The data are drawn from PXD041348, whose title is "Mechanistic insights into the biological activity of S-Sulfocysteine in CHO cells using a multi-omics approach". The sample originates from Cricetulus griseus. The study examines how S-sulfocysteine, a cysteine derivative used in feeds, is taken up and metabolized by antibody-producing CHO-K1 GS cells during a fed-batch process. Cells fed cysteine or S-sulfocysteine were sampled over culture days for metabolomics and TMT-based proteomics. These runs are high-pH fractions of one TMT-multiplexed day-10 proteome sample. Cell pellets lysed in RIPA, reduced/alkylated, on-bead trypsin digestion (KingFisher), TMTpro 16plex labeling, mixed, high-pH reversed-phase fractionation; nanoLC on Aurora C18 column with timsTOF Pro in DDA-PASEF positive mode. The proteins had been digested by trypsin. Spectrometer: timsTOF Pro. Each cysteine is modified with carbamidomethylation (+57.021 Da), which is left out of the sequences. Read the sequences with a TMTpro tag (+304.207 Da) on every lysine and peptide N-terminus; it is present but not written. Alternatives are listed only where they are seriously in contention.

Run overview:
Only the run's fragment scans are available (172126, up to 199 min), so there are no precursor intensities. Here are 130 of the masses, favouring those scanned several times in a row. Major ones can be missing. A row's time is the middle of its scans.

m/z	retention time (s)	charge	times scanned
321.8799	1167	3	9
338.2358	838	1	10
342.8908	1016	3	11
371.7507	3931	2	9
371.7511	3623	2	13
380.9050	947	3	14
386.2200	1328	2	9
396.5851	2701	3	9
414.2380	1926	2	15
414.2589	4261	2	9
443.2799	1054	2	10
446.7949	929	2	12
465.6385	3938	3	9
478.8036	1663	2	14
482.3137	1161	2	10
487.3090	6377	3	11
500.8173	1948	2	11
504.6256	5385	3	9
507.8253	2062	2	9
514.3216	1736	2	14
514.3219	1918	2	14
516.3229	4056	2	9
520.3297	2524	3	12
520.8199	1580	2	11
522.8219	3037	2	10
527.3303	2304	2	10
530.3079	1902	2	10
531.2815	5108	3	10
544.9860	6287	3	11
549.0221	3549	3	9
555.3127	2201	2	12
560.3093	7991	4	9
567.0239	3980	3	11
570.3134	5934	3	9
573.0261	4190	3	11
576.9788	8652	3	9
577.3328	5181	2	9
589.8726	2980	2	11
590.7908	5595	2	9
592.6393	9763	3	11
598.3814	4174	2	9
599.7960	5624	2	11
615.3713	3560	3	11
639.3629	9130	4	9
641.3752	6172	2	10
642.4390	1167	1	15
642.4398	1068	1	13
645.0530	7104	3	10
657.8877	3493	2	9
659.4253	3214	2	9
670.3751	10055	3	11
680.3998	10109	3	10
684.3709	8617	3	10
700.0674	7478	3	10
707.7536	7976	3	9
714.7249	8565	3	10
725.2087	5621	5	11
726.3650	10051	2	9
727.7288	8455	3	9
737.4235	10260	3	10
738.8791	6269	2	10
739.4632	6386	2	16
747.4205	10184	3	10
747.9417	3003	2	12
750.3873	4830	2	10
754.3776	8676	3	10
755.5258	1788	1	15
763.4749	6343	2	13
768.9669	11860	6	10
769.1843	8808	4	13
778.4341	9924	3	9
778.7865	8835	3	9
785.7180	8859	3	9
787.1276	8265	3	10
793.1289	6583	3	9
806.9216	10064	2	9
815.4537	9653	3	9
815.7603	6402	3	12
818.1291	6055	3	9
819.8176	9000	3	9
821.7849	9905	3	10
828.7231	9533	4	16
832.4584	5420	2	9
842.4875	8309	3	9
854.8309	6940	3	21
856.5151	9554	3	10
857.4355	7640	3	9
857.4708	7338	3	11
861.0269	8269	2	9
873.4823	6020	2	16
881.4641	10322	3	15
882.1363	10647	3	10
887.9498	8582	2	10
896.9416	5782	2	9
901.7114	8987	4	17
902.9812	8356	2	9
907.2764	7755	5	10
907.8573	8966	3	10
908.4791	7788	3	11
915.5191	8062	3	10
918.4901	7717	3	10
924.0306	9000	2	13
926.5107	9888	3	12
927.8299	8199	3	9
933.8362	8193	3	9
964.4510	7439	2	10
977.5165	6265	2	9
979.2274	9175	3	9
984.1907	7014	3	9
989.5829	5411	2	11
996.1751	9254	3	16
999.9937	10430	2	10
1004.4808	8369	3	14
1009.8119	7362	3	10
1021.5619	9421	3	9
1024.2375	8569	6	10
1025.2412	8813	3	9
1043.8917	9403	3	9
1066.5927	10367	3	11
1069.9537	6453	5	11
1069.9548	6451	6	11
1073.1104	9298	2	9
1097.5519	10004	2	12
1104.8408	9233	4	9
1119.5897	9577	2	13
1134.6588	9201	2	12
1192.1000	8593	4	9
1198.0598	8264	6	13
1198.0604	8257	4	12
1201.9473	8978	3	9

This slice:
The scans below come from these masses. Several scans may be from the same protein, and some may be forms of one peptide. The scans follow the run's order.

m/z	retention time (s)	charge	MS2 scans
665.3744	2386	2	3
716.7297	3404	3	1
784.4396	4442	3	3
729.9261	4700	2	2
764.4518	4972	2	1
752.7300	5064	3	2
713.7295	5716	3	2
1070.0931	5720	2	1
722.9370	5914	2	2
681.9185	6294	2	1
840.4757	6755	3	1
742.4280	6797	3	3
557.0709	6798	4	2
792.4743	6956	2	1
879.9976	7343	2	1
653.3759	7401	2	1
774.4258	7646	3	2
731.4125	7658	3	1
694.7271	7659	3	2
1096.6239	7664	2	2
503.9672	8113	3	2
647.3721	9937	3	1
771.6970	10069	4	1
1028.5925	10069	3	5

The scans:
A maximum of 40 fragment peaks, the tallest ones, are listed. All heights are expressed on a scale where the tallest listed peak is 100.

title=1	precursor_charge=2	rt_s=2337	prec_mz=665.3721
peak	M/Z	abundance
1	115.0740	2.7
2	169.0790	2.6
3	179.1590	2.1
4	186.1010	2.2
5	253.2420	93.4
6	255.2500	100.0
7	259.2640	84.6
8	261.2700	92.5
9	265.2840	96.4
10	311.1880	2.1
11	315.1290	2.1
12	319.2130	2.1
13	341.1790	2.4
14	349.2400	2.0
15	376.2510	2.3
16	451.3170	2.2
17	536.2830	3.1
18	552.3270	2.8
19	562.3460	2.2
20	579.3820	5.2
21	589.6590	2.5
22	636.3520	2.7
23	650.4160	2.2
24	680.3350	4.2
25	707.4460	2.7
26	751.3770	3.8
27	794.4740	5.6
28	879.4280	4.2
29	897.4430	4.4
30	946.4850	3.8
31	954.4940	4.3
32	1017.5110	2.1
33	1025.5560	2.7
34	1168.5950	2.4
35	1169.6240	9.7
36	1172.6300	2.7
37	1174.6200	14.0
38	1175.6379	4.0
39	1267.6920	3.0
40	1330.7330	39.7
Assignment: ACSGAQK - 90%
Protein: N-acylneuraminate cytidylyltransferase (Cmas, A0A9J7K110)
Fragment assignments: {"y1": 451.3170, "y2": 579.3820, "y3": 650.4160, "y4": 707.4460, "y5": 794.4740, "y6": 954.4940, "b1": 376.2510, "b2": 536.2830, "b4": 680.3350, "b5": 751.3770, "b6": 879.4280, "y2-NH3": 562.3460}

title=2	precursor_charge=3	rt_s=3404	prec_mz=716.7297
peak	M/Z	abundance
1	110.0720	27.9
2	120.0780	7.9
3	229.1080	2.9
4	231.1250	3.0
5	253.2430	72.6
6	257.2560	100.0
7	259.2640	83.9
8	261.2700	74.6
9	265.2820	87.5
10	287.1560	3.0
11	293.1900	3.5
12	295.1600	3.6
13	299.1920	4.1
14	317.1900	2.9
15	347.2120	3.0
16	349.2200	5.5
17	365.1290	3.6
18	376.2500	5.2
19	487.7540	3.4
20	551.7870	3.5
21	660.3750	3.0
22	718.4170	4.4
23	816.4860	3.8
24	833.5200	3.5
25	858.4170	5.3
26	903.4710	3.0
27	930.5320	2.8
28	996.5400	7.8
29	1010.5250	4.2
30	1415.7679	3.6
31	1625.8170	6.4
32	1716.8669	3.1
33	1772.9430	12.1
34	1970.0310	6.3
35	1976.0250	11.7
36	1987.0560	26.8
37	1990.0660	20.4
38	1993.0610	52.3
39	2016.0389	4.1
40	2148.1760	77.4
Assignment: AFHNEAQVNPERK - 90%
Protein: T-complex protein 1 subunit alpha (TCP1, P18279)
Fragment assignments: {"y4": 833.5200, "y12": 1772.9430, "b1": 376.2500, "b3": 660.3750, "b5": 903.4710, "b6++": 487.7540, "b7++": 551.7870, "y4-NH3": 816.4860, "y5-NH3": 930.5320, "precursor": 2148.1760, "H immonium": 110.0720, "F immonium": 120.0780}

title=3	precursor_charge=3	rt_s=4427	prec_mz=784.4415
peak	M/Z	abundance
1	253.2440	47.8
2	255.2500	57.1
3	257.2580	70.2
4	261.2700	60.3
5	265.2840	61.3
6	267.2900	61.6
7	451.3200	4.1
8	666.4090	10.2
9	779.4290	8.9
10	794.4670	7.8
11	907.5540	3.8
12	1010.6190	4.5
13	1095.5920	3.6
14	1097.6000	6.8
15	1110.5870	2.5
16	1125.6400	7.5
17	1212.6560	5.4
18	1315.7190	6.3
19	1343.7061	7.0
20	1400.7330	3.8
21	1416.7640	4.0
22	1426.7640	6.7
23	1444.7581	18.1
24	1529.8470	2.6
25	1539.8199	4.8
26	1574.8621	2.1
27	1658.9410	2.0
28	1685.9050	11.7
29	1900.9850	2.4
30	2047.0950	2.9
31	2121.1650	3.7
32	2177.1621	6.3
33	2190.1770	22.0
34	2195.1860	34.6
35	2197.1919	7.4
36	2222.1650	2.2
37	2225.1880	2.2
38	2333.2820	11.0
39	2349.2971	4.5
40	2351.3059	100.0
Assignment: KGTDDSMTLQSQK - 90%
Protein: Histone deacetylase complex subunit SAP18 (Sap18, A0A8C2MDA3)
Fragment assignments: {"y1": 451.3200, "y3": 666.4090, "y4": 794.4670, "y5": 907.5540, "b4": 1010.6190, "b5": 1125.6400, "b6": 1212.6560, "b7": 1343.7061, "b8": 1444.7581, "b9++": 779.4290, "b10": 1685.9050, "b12": 1900.9850, "b8-H2O": 1426.7640, "b9-H2O": 1539.8199, "a7": 1315.7190, "a8": 1416.7640, "precursor": 2351.3059}

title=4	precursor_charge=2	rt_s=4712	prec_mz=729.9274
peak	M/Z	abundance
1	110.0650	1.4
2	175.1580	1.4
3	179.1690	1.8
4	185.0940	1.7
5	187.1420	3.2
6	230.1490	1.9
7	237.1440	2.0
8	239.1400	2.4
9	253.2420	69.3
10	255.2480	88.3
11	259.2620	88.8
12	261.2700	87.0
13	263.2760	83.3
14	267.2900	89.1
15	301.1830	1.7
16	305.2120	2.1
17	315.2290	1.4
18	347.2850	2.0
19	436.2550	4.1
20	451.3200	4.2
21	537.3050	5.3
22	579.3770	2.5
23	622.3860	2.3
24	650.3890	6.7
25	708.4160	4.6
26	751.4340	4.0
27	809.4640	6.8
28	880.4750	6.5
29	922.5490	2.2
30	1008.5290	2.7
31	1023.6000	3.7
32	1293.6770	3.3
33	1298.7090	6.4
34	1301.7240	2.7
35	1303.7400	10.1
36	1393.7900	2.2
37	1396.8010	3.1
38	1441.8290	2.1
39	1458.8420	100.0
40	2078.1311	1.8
Assignment: MTITEQK - 90%
Protein: ATP-binding cassette sub-family D member 3 (Abcd3, A0A8C2MV85)
Fragment assignments: {"y1": 451.3200, "y2": 579.3770, "y3": 708.4160, "y4": 809.4640, "y5": 922.5490, "y6": 1023.6000, "b1": 436.2550, "b2": 537.3050, "b3": 650.3890, "b4": 751.4340, "b5": 880.4750, "b6": 1008.5290, "a3": 622.3860, "precursor": 1458.8420, "whole tag": 305.2120}

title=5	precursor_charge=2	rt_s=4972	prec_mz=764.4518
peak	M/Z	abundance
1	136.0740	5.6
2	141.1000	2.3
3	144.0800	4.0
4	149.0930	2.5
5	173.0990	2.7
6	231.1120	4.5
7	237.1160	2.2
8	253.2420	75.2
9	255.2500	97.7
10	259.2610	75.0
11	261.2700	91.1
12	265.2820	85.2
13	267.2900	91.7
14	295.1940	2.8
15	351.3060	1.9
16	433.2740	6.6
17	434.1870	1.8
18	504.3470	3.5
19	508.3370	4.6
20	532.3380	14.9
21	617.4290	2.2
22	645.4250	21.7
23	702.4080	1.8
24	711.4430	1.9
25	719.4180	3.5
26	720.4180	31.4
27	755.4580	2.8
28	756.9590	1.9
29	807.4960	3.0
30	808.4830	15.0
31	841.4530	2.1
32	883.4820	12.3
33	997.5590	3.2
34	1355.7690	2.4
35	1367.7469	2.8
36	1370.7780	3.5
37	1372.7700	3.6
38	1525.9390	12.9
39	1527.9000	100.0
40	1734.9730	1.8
Assignment: QVIYPDGK - 99%
Protein: ATP-binding cassette sub-family D member 3 (Abcd3, A0A8C2MV85)
Fragment assignments: {"y2": 508.3370, "y4": 720.4180, "y5": 883.4820, "b1": 433.2740, "b2": 532.3380, "b3": 645.4250, "b4": 808.4830, "y4-H2O": 702.4080, "a2": 504.3470, "a3": 617.4290, "precursor-H2O++": 755.4580, "precursor": 1527.9000, "Y immonium": 136.0740}

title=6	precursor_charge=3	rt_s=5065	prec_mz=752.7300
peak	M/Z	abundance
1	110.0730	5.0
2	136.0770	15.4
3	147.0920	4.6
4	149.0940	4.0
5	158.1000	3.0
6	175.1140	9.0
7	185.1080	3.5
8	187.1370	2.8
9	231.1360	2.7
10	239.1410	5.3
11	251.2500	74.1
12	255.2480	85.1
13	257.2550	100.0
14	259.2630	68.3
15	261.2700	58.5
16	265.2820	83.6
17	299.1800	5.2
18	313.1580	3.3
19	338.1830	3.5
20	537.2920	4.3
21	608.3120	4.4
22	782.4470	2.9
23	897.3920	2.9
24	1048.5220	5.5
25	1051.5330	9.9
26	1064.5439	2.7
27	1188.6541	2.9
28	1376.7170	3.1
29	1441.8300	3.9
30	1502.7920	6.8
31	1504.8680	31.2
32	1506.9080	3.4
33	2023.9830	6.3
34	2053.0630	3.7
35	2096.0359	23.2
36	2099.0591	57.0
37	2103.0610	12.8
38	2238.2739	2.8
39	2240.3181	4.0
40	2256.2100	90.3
Assignment: MTITEQKYEGEYR - 90%
Protein: ATP-binding cassette sub-family D member 3 (Abcd3, A0A8C2MV85)
Fragment assignments: {"y2": 338.1830, "y8": 1376.7170, "b2": 537.2920, "Y immonium": 136.0770}

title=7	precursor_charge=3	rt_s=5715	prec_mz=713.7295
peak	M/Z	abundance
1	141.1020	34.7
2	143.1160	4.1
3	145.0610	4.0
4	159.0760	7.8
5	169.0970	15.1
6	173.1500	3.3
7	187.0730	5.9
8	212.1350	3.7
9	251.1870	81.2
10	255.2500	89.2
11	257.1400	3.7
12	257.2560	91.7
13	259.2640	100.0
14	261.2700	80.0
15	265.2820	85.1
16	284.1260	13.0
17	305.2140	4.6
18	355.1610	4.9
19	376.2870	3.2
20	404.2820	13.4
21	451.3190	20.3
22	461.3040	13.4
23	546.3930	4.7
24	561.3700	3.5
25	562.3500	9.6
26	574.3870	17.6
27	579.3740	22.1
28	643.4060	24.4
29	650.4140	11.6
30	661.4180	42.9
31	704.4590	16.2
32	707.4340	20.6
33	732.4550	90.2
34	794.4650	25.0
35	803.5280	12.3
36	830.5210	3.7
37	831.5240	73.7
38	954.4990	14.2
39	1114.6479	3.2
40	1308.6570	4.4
Relative to scan 1, this peptide measures about 809.44 Da heavier. Shared peaks include that scan's y1, y2, y3, y4, y5 and y6.
Assignment: VGLSAVPADACSGAQK - 99%
Protein: N-acylneuraminate cytidylyltransferase (Cmas, A0A9J7K110)
Fragment assignments: {"y1": 451.3190, "y2": 579.3740, "y3": 650.4140, "y4": 707.4340, "y5": 794.4650, "y6": 954.4990, "y10": 1308.6570, "b1": 404.2820, "b2": 461.3040, "b3": 574.3870, "b4": 661.4180, "b5": 732.4550, "b6": 831.5240, "b9": 1114.6479, "y2-H2O": 561.3700, "y2-NH3": 562.3500, "b4-H2O": 643.4060, "a1": 376.2870, "a3": 546.3930, "a5": 704.4590, "a6": 803.5280, "int(PAD)": 284.1260, "int(PADA)": 355.1610, "whole tag": 305.2140}

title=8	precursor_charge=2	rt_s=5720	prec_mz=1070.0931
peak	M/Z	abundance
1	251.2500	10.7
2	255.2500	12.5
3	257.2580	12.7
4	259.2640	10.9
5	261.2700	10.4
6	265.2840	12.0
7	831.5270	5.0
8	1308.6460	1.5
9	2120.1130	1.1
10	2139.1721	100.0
Assignment: VGLSAVPADACSGAQK - 60%
Protein: N-acylneuraminate cytidylyltransferase (Cmas, A0A9J7K110), if the peptide is right
Fragment assignments: {"y10": 1308.6460, "b6": 831.5270, "precursor": 2139.1721}

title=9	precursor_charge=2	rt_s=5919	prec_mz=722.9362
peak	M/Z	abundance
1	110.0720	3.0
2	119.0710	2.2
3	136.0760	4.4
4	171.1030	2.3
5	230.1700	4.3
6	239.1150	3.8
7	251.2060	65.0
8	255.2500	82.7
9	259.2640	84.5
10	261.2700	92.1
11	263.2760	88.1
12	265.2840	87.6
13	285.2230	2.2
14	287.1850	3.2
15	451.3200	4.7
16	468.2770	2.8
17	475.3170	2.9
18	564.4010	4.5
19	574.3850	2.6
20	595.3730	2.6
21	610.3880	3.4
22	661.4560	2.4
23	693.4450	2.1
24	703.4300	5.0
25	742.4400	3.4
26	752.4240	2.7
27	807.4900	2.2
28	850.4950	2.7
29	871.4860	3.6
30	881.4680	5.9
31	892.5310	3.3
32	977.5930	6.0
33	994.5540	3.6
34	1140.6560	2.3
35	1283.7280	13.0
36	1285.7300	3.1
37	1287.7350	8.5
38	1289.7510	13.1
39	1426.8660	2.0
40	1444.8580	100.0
Assignment: YGLNELK - 90%
Protein: ATP-binding cassette sub-family D member 3 (Abcd3, A0A8C2MV85)
Fragment assignments: {"y1": 451.3200, "y2": 564.4010, "y3": 693.4450, "y4": 807.4900, "y6": 977.5930, "b1": 468.2770, "b4": 752.4240, "b5": 881.4680, "b6": 994.5540, "a3": 610.3880, "precursor": 1444.8580, "Y immonium": 136.0760}

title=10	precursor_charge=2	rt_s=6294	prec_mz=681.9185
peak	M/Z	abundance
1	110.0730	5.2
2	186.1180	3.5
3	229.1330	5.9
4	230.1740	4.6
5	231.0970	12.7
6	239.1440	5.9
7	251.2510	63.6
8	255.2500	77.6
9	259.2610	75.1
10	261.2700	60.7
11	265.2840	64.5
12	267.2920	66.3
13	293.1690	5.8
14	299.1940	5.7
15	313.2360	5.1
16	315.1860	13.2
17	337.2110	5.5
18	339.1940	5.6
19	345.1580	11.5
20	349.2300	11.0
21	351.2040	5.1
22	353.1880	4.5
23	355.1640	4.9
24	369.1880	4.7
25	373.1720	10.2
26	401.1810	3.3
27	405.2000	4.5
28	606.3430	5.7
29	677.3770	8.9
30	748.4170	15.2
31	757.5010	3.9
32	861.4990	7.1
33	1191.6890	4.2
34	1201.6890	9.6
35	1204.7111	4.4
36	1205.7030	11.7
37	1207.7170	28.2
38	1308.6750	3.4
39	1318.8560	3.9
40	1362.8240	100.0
Assignment: ATEAAITILR - 60%
Protein: T-complex protein 1 subunit alpha (TCP1, P18279), if the peptide is right
Fragment assignments: {"y7": 757.5010, "b3": 606.3430, "b4": 677.3770, "b5": 748.4170, "b6": 861.4990, "precursor": 1362.8240}

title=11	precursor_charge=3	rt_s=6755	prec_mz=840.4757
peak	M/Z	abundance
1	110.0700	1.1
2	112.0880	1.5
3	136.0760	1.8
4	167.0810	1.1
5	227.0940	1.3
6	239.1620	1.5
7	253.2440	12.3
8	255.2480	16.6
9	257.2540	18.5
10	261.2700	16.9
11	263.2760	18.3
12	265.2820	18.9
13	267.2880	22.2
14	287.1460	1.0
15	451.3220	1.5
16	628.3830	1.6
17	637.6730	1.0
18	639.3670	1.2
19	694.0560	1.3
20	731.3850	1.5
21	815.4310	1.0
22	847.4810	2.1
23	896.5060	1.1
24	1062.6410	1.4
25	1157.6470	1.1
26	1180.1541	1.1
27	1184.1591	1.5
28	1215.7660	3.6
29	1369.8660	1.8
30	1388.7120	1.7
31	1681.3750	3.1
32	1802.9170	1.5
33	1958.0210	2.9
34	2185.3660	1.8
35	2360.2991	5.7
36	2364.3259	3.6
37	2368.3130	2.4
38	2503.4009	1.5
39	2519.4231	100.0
Assignment: unassigned

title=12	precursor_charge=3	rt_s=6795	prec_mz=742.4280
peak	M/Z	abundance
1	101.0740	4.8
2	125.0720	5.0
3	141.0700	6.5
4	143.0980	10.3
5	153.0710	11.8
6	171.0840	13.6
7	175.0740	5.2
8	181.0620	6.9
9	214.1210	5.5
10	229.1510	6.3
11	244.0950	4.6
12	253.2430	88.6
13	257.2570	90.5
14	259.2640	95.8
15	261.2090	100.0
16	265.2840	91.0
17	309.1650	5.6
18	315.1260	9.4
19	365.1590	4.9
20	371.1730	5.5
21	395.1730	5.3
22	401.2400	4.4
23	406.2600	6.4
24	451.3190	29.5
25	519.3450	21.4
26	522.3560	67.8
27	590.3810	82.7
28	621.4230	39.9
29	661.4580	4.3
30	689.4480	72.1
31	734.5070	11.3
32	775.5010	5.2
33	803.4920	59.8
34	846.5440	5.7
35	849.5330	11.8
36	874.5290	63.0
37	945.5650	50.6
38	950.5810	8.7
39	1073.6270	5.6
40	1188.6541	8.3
Assignment: TLAVNAAQDSTDLVAK - 99%
Protein: T-complex protein 1 subunit alpha (TCP1, P18279)
Fragment assignments: {"y1": 451.3190, "y2": 522.3560, "y3": 621.4230, "y4": 734.5070, "y5": 849.5330, "y6": 950.5810, "b1": 406.2600, "b2": 519.3450, "b3": 590.3810, "b4": 689.4480, "b5": 803.4920, "b6": 874.5290, "b7": 945.5650, "b8": 1073.6270, "b9": 1188.6541, "a4": 661.4580, "a5": 775.5010, "int(AQD)": 315.1260}

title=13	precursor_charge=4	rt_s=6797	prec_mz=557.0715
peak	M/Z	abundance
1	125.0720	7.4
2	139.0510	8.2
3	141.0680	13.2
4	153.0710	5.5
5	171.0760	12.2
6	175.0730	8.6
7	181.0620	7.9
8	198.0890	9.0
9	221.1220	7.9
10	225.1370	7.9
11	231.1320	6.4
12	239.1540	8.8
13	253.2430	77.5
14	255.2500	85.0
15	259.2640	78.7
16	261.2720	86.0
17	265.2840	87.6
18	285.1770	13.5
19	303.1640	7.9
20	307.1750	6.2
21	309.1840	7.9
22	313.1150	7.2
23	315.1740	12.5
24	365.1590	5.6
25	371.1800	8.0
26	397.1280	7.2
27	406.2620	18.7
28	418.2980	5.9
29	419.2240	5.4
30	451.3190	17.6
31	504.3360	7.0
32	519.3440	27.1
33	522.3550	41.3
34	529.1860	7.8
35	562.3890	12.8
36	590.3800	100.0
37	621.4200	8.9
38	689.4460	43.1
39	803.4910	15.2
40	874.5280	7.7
The same neutral mass as scan 12, in a different charge state and at about the same time. The peaks in common include scan 12's b2, b3, b4, b5, b6, y1, y2 and y3.
Assignment: TLAVNAAQDSTDLVAK - 99%
Protein: T-complex protein 1 subunit alpha (TCP1, P18279)
Fragment assignments: {"y1": 451.3190, "y2": 522.3550, "y3": 621.4200, "b1": 406.2620, "b2": 519.3440, "b3": 590.3800, "b4": 689.4460, "b5": 803.4910, "b6": 874.5280, "a3": 562.3890}

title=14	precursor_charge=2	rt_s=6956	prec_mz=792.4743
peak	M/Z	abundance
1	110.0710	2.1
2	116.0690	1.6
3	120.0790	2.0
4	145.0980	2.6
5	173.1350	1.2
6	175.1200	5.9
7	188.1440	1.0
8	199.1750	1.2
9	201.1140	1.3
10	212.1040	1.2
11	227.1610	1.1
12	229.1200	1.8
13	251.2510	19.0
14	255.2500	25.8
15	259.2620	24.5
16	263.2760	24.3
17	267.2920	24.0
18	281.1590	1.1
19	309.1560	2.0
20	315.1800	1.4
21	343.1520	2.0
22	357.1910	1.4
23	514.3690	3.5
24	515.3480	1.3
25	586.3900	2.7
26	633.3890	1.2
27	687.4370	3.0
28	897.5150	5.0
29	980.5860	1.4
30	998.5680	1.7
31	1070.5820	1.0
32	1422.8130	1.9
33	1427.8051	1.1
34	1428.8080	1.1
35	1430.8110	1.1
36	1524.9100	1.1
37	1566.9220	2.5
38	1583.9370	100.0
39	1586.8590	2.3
Assignment: PLATPNGDILIR - 85%
Protein: ATP-binding cassette sub-family D member 3 (Abcd3, A0A8C2MV85)
Fragment assignments: {"y1": 175.1200, "y4": 514.3690, "y8": 897.5150, "y9": 998.5680, "b2": 515.3480, "b3": 586.3900, "b4": 687.4370, "b8": 1070.5820, "precursor": 1583.9370}

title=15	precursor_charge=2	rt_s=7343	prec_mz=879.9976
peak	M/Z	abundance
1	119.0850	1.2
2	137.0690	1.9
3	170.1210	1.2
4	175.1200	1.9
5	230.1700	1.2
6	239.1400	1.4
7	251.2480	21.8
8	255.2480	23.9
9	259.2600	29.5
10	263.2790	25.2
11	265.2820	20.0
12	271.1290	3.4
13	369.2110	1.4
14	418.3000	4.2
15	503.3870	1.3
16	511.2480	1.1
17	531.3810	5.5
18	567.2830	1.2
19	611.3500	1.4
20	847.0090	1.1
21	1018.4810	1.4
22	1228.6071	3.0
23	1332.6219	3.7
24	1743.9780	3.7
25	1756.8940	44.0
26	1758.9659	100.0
Assignment: LIPIDEYCK - 90%
Protein: SH3 and PX domain-containing protein 2B (Sh3pxd2b, A0A8C2LT60)
Fragment assignments: {"y2": 611.3500, "y5": 1018.4810, "y7": 1228.6071, "b1": 418.3000, "b2": 531.3810, "a2": 503.3870}

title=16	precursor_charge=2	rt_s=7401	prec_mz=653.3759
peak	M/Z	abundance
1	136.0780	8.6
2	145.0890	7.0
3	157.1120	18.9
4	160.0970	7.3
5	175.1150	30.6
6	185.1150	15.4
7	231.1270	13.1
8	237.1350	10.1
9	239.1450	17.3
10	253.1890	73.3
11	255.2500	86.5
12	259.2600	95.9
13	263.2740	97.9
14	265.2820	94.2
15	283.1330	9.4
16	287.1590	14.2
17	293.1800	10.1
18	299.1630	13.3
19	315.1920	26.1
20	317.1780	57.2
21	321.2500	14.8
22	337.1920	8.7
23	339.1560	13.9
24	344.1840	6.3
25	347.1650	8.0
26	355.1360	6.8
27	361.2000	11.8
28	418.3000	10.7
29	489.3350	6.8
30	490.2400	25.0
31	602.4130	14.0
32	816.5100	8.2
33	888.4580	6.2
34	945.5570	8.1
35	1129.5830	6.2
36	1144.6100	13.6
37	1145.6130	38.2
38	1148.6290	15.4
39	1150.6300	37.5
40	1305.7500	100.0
Assignment: LAIVDEWR - 90%
Protein: N-acylneuraminate cytidylyltransferase (Cmas, A0A9J7K110)
Fragment assignments: {"y2": 361.2000, "y3": 490.2400, "y7": 888.4580, "b1": 418.3000, "b2": 489.3350, "b3": 602.4130, "b5": 816.5100, "b6": 945.5570, "precursor": 1305.7500}

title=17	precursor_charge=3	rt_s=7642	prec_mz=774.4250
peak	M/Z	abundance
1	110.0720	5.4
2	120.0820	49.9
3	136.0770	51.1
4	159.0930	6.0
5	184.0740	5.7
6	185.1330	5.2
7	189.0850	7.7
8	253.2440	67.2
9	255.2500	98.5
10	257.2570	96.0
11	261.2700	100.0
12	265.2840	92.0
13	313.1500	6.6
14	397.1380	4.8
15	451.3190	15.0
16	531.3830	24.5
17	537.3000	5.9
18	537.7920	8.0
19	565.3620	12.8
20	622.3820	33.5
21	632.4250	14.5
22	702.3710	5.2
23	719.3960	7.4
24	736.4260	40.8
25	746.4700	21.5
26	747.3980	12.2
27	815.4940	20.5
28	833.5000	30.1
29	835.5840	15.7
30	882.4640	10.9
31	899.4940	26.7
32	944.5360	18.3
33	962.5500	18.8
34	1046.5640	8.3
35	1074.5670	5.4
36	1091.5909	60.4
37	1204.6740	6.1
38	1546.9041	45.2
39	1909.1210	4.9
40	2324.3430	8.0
Assignment: LITNSEEIAFYNGNK - 99%
Protein: ATP-binding cassette sub-family D member 3 (Abcd3, A0A8C2MV85)
Fragment assignments: {"y1": 451.3190, "y2": 565.3620, "y3": 622.3820, "y4": 736.4260, "y5": 899.4940, "y6": 1046.5640, "b2": 531.3830, "b3": 632.4250, "b4": 746.4700, "b5": 833.5000, "b6": 962.5500, "b7": 1091.5909, "b8": 1204.6740, "y4-NH3": 719.3960, "y5-NH3": 882.4640, "b5-H2O": 815.4940, "b6-H2O": 944.5360, "b7-NH3": 1074.5670, "F immonium": 120.0820, "Y immonium": 136.0770}

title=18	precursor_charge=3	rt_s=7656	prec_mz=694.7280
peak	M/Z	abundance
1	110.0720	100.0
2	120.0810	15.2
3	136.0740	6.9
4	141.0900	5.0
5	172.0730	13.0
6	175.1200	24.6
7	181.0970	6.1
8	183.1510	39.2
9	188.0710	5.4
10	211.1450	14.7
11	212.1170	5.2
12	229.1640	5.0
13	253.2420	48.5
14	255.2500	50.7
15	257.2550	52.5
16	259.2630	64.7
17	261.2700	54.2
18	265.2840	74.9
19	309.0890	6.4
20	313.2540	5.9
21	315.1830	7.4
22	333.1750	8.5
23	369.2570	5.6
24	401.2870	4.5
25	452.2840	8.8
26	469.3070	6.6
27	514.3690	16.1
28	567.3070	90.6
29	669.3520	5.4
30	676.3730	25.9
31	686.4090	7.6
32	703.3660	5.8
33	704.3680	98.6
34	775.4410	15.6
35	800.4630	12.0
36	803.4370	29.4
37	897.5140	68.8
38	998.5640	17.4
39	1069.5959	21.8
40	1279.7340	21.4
Compared with scan 14, this peptide measures about 498.23 Da heavier. The peaks in common include that scan's y1, y4, y8 and y9.
Assignment: FDHVPLATPNGDILIR - 99%
Protein: ATP-binding cassette sub-family D member 3 (Abcd3, A0A8C2MV85)
Fragment assignments: {"y1": 175.1200, "y3": 401.2870, "y4": 514.3690, "y6": 686.4090, "y7": 800.4630, "y8": 897.5140, "y9": 998.5640, "y10": 1069.5959, "y12": 1279.7340, "b1": 452.2840, "b2": 567.3070, "b3": 704.3680, "b4": 803.4370, "a3": 676.3730, "a4": 775.4410, "int(NG)": 172.0730, "int(PL-CO)": 183.1510, "int(PL)": 211.1450, "H immonium": 110.0720, "F immonium": 120.0810}

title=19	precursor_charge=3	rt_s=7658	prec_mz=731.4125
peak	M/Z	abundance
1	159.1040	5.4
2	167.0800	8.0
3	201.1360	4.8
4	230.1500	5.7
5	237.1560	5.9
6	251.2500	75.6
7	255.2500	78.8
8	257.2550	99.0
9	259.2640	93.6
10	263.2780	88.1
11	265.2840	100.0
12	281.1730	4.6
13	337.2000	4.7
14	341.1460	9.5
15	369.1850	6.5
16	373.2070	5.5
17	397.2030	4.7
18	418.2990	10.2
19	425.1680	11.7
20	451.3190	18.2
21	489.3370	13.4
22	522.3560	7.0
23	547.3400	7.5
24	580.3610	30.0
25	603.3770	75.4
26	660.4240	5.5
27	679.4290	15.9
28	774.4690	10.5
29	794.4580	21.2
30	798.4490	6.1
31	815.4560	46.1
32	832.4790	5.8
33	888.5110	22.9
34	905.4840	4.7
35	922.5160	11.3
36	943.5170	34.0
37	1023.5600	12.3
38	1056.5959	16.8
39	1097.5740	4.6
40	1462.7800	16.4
Assignment: IANPDQLLTQDVEK - 90%
Protein: ATP-binding cassette sub-family D member 3 (Abcd3, A0A8C2MV85)
Fragment assignments: {"y1": 451.3190, "y2": 580.3610, "y3": 679.4290, "y4": 794.4580, "y5": 922.5160, "y6": 1023.5600, "b1": 418.2990, "b2": 489.3370, "b3": 603.3770, "b5": 815.4560, "b6": 943.5170, "b7": 1056.5959, "y5-NH3": 905.4840, "int(PDQ)": 341.1460}

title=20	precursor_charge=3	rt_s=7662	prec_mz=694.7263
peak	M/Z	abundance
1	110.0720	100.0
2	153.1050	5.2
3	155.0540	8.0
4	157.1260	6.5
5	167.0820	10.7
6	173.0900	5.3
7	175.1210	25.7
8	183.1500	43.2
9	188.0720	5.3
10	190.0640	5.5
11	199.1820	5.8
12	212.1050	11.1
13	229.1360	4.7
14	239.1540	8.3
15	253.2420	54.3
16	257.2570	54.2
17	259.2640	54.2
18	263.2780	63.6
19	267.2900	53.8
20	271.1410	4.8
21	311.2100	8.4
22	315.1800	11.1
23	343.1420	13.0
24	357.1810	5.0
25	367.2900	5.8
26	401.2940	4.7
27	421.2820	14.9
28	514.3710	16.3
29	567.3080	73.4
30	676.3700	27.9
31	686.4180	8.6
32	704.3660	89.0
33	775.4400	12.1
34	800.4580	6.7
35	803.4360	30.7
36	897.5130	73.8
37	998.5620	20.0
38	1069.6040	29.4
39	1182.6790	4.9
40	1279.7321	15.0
Same precursor as scan 18 and at about the same time. Shared peaks include that scan's y1, y4, y6, y7, y8, y9, y10 and y12.
Assignment: FDHVPLATPNGDILIR - 99%
Protein: ATP-binding cassette sub-family D member 3 (Abcd3, A0A8C2MV85)
Fragment assignments: {"y1": 175.1210, "y4": 514.3710, "y6": 686.4180, "y7": 800.4580, "y8": 897.5130, "y9": 998.5620, "y10": 1069.6040, "y11": 1182.6790, "y12": 1279.7321, "b2": 567.3080, "b3": 704.3660, "b4": 803.4360, "a3": 676.3700, "a4": 775.4400, "int(AT)": 173.0900, "H immonium": 110.0720}

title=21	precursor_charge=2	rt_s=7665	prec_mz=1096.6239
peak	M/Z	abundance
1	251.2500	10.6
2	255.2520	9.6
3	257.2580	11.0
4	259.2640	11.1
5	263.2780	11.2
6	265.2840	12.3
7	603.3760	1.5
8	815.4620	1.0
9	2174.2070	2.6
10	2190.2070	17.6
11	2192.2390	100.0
Assignment: IANPDQLLTQDVEK - 60%
Protein: ATP-binding cassette sub-family D member 3 (Abcd3, A0A8C2MV85), if the peptide is right
Fragment assignments: {"b3": 603.3760, "b5": 815.4620, "precursor": 2192.2390}

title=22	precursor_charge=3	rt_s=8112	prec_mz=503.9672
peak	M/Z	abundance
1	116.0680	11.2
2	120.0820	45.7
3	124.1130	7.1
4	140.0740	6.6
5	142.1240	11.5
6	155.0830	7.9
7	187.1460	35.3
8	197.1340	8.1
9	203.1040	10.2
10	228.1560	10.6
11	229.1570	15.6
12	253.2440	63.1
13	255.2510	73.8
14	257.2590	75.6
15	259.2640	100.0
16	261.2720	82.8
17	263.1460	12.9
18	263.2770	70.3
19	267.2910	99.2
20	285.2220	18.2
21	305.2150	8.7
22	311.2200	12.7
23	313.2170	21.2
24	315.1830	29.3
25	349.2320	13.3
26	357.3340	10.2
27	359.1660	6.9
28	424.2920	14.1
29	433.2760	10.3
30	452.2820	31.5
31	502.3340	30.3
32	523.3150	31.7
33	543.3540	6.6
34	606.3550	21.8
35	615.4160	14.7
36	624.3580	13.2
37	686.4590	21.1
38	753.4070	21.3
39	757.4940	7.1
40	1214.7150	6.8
Assignment: FATEAAITILR - 99%
Protein: T-complex protein 1 subunit alpha (TCP1, P18279)
Fragment assignments: {"y4": 502.3340, "y5": 615.4160, "y6": 686.4590, "y7": 757.4940, "b1": 452.2820, "b2": 523.3150, "b3": 624.3580, "b4": 753.4070, "b3-H2O": 606.3550, "a1": 424.2920, "F immonium": 120.0820, "whole tag": 305.2150}

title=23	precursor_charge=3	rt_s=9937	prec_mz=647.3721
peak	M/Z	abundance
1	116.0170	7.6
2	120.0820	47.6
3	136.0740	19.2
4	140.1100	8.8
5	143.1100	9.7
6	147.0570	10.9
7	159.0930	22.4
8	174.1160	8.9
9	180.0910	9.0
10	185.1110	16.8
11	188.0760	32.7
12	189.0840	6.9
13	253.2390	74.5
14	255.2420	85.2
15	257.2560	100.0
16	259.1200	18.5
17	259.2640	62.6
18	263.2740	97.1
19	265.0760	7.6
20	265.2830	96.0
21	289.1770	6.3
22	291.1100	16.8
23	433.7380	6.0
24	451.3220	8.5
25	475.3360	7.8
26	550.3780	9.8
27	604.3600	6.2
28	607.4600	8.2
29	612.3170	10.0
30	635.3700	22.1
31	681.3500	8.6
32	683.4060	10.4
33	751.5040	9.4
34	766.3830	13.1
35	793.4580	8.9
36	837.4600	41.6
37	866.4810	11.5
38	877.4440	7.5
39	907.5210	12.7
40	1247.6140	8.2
Assignment: FEGRLVPDGDVK - 25%
Protein: SH3 and PX domain-containing protein 2B (Sh3pxd2b, A0A8C2LT60), if the peptide is right
Fragment assignments: {"y1": 451.3220, "y2": 550.3780, "y5": 837.4600, "b5": 907.5210, "F immonium": 120.0820}

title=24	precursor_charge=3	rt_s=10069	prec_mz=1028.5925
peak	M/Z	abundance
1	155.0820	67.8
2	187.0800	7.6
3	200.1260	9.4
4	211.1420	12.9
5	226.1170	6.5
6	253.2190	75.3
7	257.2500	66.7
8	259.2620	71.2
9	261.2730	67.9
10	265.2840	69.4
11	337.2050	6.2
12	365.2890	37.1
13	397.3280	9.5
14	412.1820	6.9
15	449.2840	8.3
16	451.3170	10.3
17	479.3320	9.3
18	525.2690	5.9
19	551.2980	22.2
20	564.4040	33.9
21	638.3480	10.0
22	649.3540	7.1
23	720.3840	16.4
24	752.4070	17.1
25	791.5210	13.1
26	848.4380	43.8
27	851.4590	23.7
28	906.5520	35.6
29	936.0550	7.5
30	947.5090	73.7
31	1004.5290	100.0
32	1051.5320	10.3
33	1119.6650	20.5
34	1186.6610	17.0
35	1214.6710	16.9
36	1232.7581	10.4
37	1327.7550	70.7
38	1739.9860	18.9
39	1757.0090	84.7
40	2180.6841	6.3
Assignment: GTEGAQVGPLIPGAGEIINVDNIIK - 99%
Protein: ATP-binding cassette sub-family D member 3 (Abcd3, A0A8C2MV85)
Fragment assignments: {"y1": 451.3170, "y2": 564.4040, "y4": 791.5210, "y5": 906.5520, "y7": 1119.6650, "y8": 1232.7581, "y14": 1757.0090, "b4": 649.3540, "b5": 720.3840, "b6": 848.4380, "b7": 947.5090, "b8": 1004.5290, "b10": 1214.6710, "b11": 1327.7550, "y14-NH3": 1739.9860, "int(GP)": 155.0820, "int(PL)": 211.1420, "int(PGA)": 226.1170, "int(PGAGE)": 412.1820, "int(PGAGEI)": 525.2690}

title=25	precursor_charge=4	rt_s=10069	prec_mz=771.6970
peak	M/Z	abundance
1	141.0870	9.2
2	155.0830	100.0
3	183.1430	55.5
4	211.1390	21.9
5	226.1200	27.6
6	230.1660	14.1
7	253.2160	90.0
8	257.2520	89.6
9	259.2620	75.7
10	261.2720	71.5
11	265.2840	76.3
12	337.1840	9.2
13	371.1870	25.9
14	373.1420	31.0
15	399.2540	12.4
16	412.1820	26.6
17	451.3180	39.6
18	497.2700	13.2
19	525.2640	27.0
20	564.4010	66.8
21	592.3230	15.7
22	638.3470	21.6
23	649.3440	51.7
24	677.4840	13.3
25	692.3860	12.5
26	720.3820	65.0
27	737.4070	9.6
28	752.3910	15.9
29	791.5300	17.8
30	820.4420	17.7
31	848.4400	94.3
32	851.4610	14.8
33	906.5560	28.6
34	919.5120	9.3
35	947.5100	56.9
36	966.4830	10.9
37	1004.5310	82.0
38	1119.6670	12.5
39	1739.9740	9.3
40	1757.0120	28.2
The same neutral mass as scan 24, in a different charge state and at about the same time. Shared peaks include scan 24's b7, b8, y1, y2, y4, y5, y7 and y14.
Assignment: GTEGAQVGPLIPGAGEIINVDNIIK - 99%
Protein: ATP-binding cassette sub-family D member 3 (Abcd3, A0A8C2MV85)
Fragment assignments: {"y1": 451.3180, "y2": 564.4010, "y3": 677.4840, "y4": 791.5300, "y5": 906.5560, "y7": 1119.6670, "y14": 1757.0120, "b3": 592.3230, "b4": 649.3440, "b5": 720.3820, "b6": 848.4400, "b7": 947.5100, "b8": 1004.5310, "y14-NH3": 1739.9740, "a5": 692.3860, "a6": 820.4420, "a7": 919.5120, "int(PGA)": 226.1200, "int(PGAGE)": 412.1820, "int(PGAGEI)": 525.2640}

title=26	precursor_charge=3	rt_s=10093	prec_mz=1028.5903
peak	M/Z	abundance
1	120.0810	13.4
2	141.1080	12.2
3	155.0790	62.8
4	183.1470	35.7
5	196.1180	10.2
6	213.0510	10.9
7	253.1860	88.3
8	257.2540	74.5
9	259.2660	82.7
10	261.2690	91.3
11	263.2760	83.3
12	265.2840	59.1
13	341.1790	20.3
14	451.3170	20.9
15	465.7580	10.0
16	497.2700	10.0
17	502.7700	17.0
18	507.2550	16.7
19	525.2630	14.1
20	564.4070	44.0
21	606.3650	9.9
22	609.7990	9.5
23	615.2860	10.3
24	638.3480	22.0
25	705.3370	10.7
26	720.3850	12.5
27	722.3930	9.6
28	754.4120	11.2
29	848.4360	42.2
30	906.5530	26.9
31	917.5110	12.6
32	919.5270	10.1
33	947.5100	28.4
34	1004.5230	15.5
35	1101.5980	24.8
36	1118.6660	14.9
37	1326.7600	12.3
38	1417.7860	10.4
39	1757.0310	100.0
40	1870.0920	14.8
Same precursor as scan 24 and at about the same time. The peaks in common include that scan's b5, b6, b7, b8, y1, y2, y5 and y14.
Assignment: GTEGAQVGPLIPGAGEIINVDNIIK - 90%
Protein: ATP-binding cassette sub-family D member 3 (Abcd3, A0A8C2MV85)
Fragment assignments: {"y1": 451.3170, "y2": 564.4070, "y5": 906.5530, "y14": 1757.0310, "y15": 1870.0920, "y19++": 1118.6660, "b5": 720.3850, "b6": 848.4360, "b7": 947.5100, "b8": 1004.5230, "b9": 1101.5980, "int(PGAGEI)": 525.2630}

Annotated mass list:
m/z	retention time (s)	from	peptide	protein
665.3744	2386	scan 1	ACSGAQK	Cmas
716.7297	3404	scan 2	AFHNEAQVNPERK	TCP1
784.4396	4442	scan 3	KGTDDSMTLQSQK	Sap18
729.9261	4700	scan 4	MTITEQK	Abcd3
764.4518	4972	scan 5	QVIYPDGK	Abcd3
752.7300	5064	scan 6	MTITEQKYEGEYR	Abcd3
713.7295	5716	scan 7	VGLSAVPADACSGAQK	Cmas
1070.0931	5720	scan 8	VGLSAVPADACSGAQK (uncertain)	Cmas, if the peptide is right
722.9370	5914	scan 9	YGLNELK	Abcd3
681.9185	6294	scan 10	ATEAAITILR (uncertain)	TCP1, if the peptide is right
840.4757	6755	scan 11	unknown	-
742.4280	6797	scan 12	TLAVNAAQDSTDLVAK	TCP1
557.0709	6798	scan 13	TLAVNAAQDSTDLVAK	TCP1
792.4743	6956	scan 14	PLATPNGDILIR	Abcd3
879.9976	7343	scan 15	LIPIDEYCK	Sh3pxd2b
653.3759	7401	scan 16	LAIVDEWR	Cmas
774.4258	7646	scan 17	LITNSEEIAFYNGNK	Abcd3
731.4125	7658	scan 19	IANPDQLLTQDVEK	Abcd3
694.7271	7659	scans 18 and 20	FDHVPLATPNGDILIR	Abcd3
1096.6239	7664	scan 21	IANPDQLLTQDVEK (uncertain)	Abcd3, if the peptide is right
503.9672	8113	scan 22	FATEAAITILR	TCP1
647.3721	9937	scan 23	FEGRLVPDGDVK (only a guess)	Sh3pxd2b, if the peptide is right
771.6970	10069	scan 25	GTEGAQVGPLIPGAGEIINVDNIIK	Abcd3
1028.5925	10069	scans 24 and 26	GTEGAQVGPLIPGAGEIINVDNIIK	Abcd3

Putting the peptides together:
- Scans 1, 7 and 16: 3 peptides of N-acylneuraminate cytidylyltransferase (Cmas, A0A9J7K110). These scans cover residues 349-356 and 382-397 of its 432 residues. Scan 8 may belong here too.
- Scans 2, 12, 13 and 22: 3 peptides of T-complex protein 1 subunit alpha (TCP1, P18279). These scans cover residues 451-466, 469-481 and 516-526 of its 556 residues. Scan 10 may belong here too.
- Scans 4, 5, 6, 9, 14, 17, 18, 19, 20, 24, 25 and 26: 9 peptides of ATP-binding cassette sub-family D member 3 (Abcd3, A0A8C2MV85). These scans cover residues 145-151, 182-195, 254-266, 272-286, 417-457 and 522-529 of its 659 residues. Scan 21 may belong here too.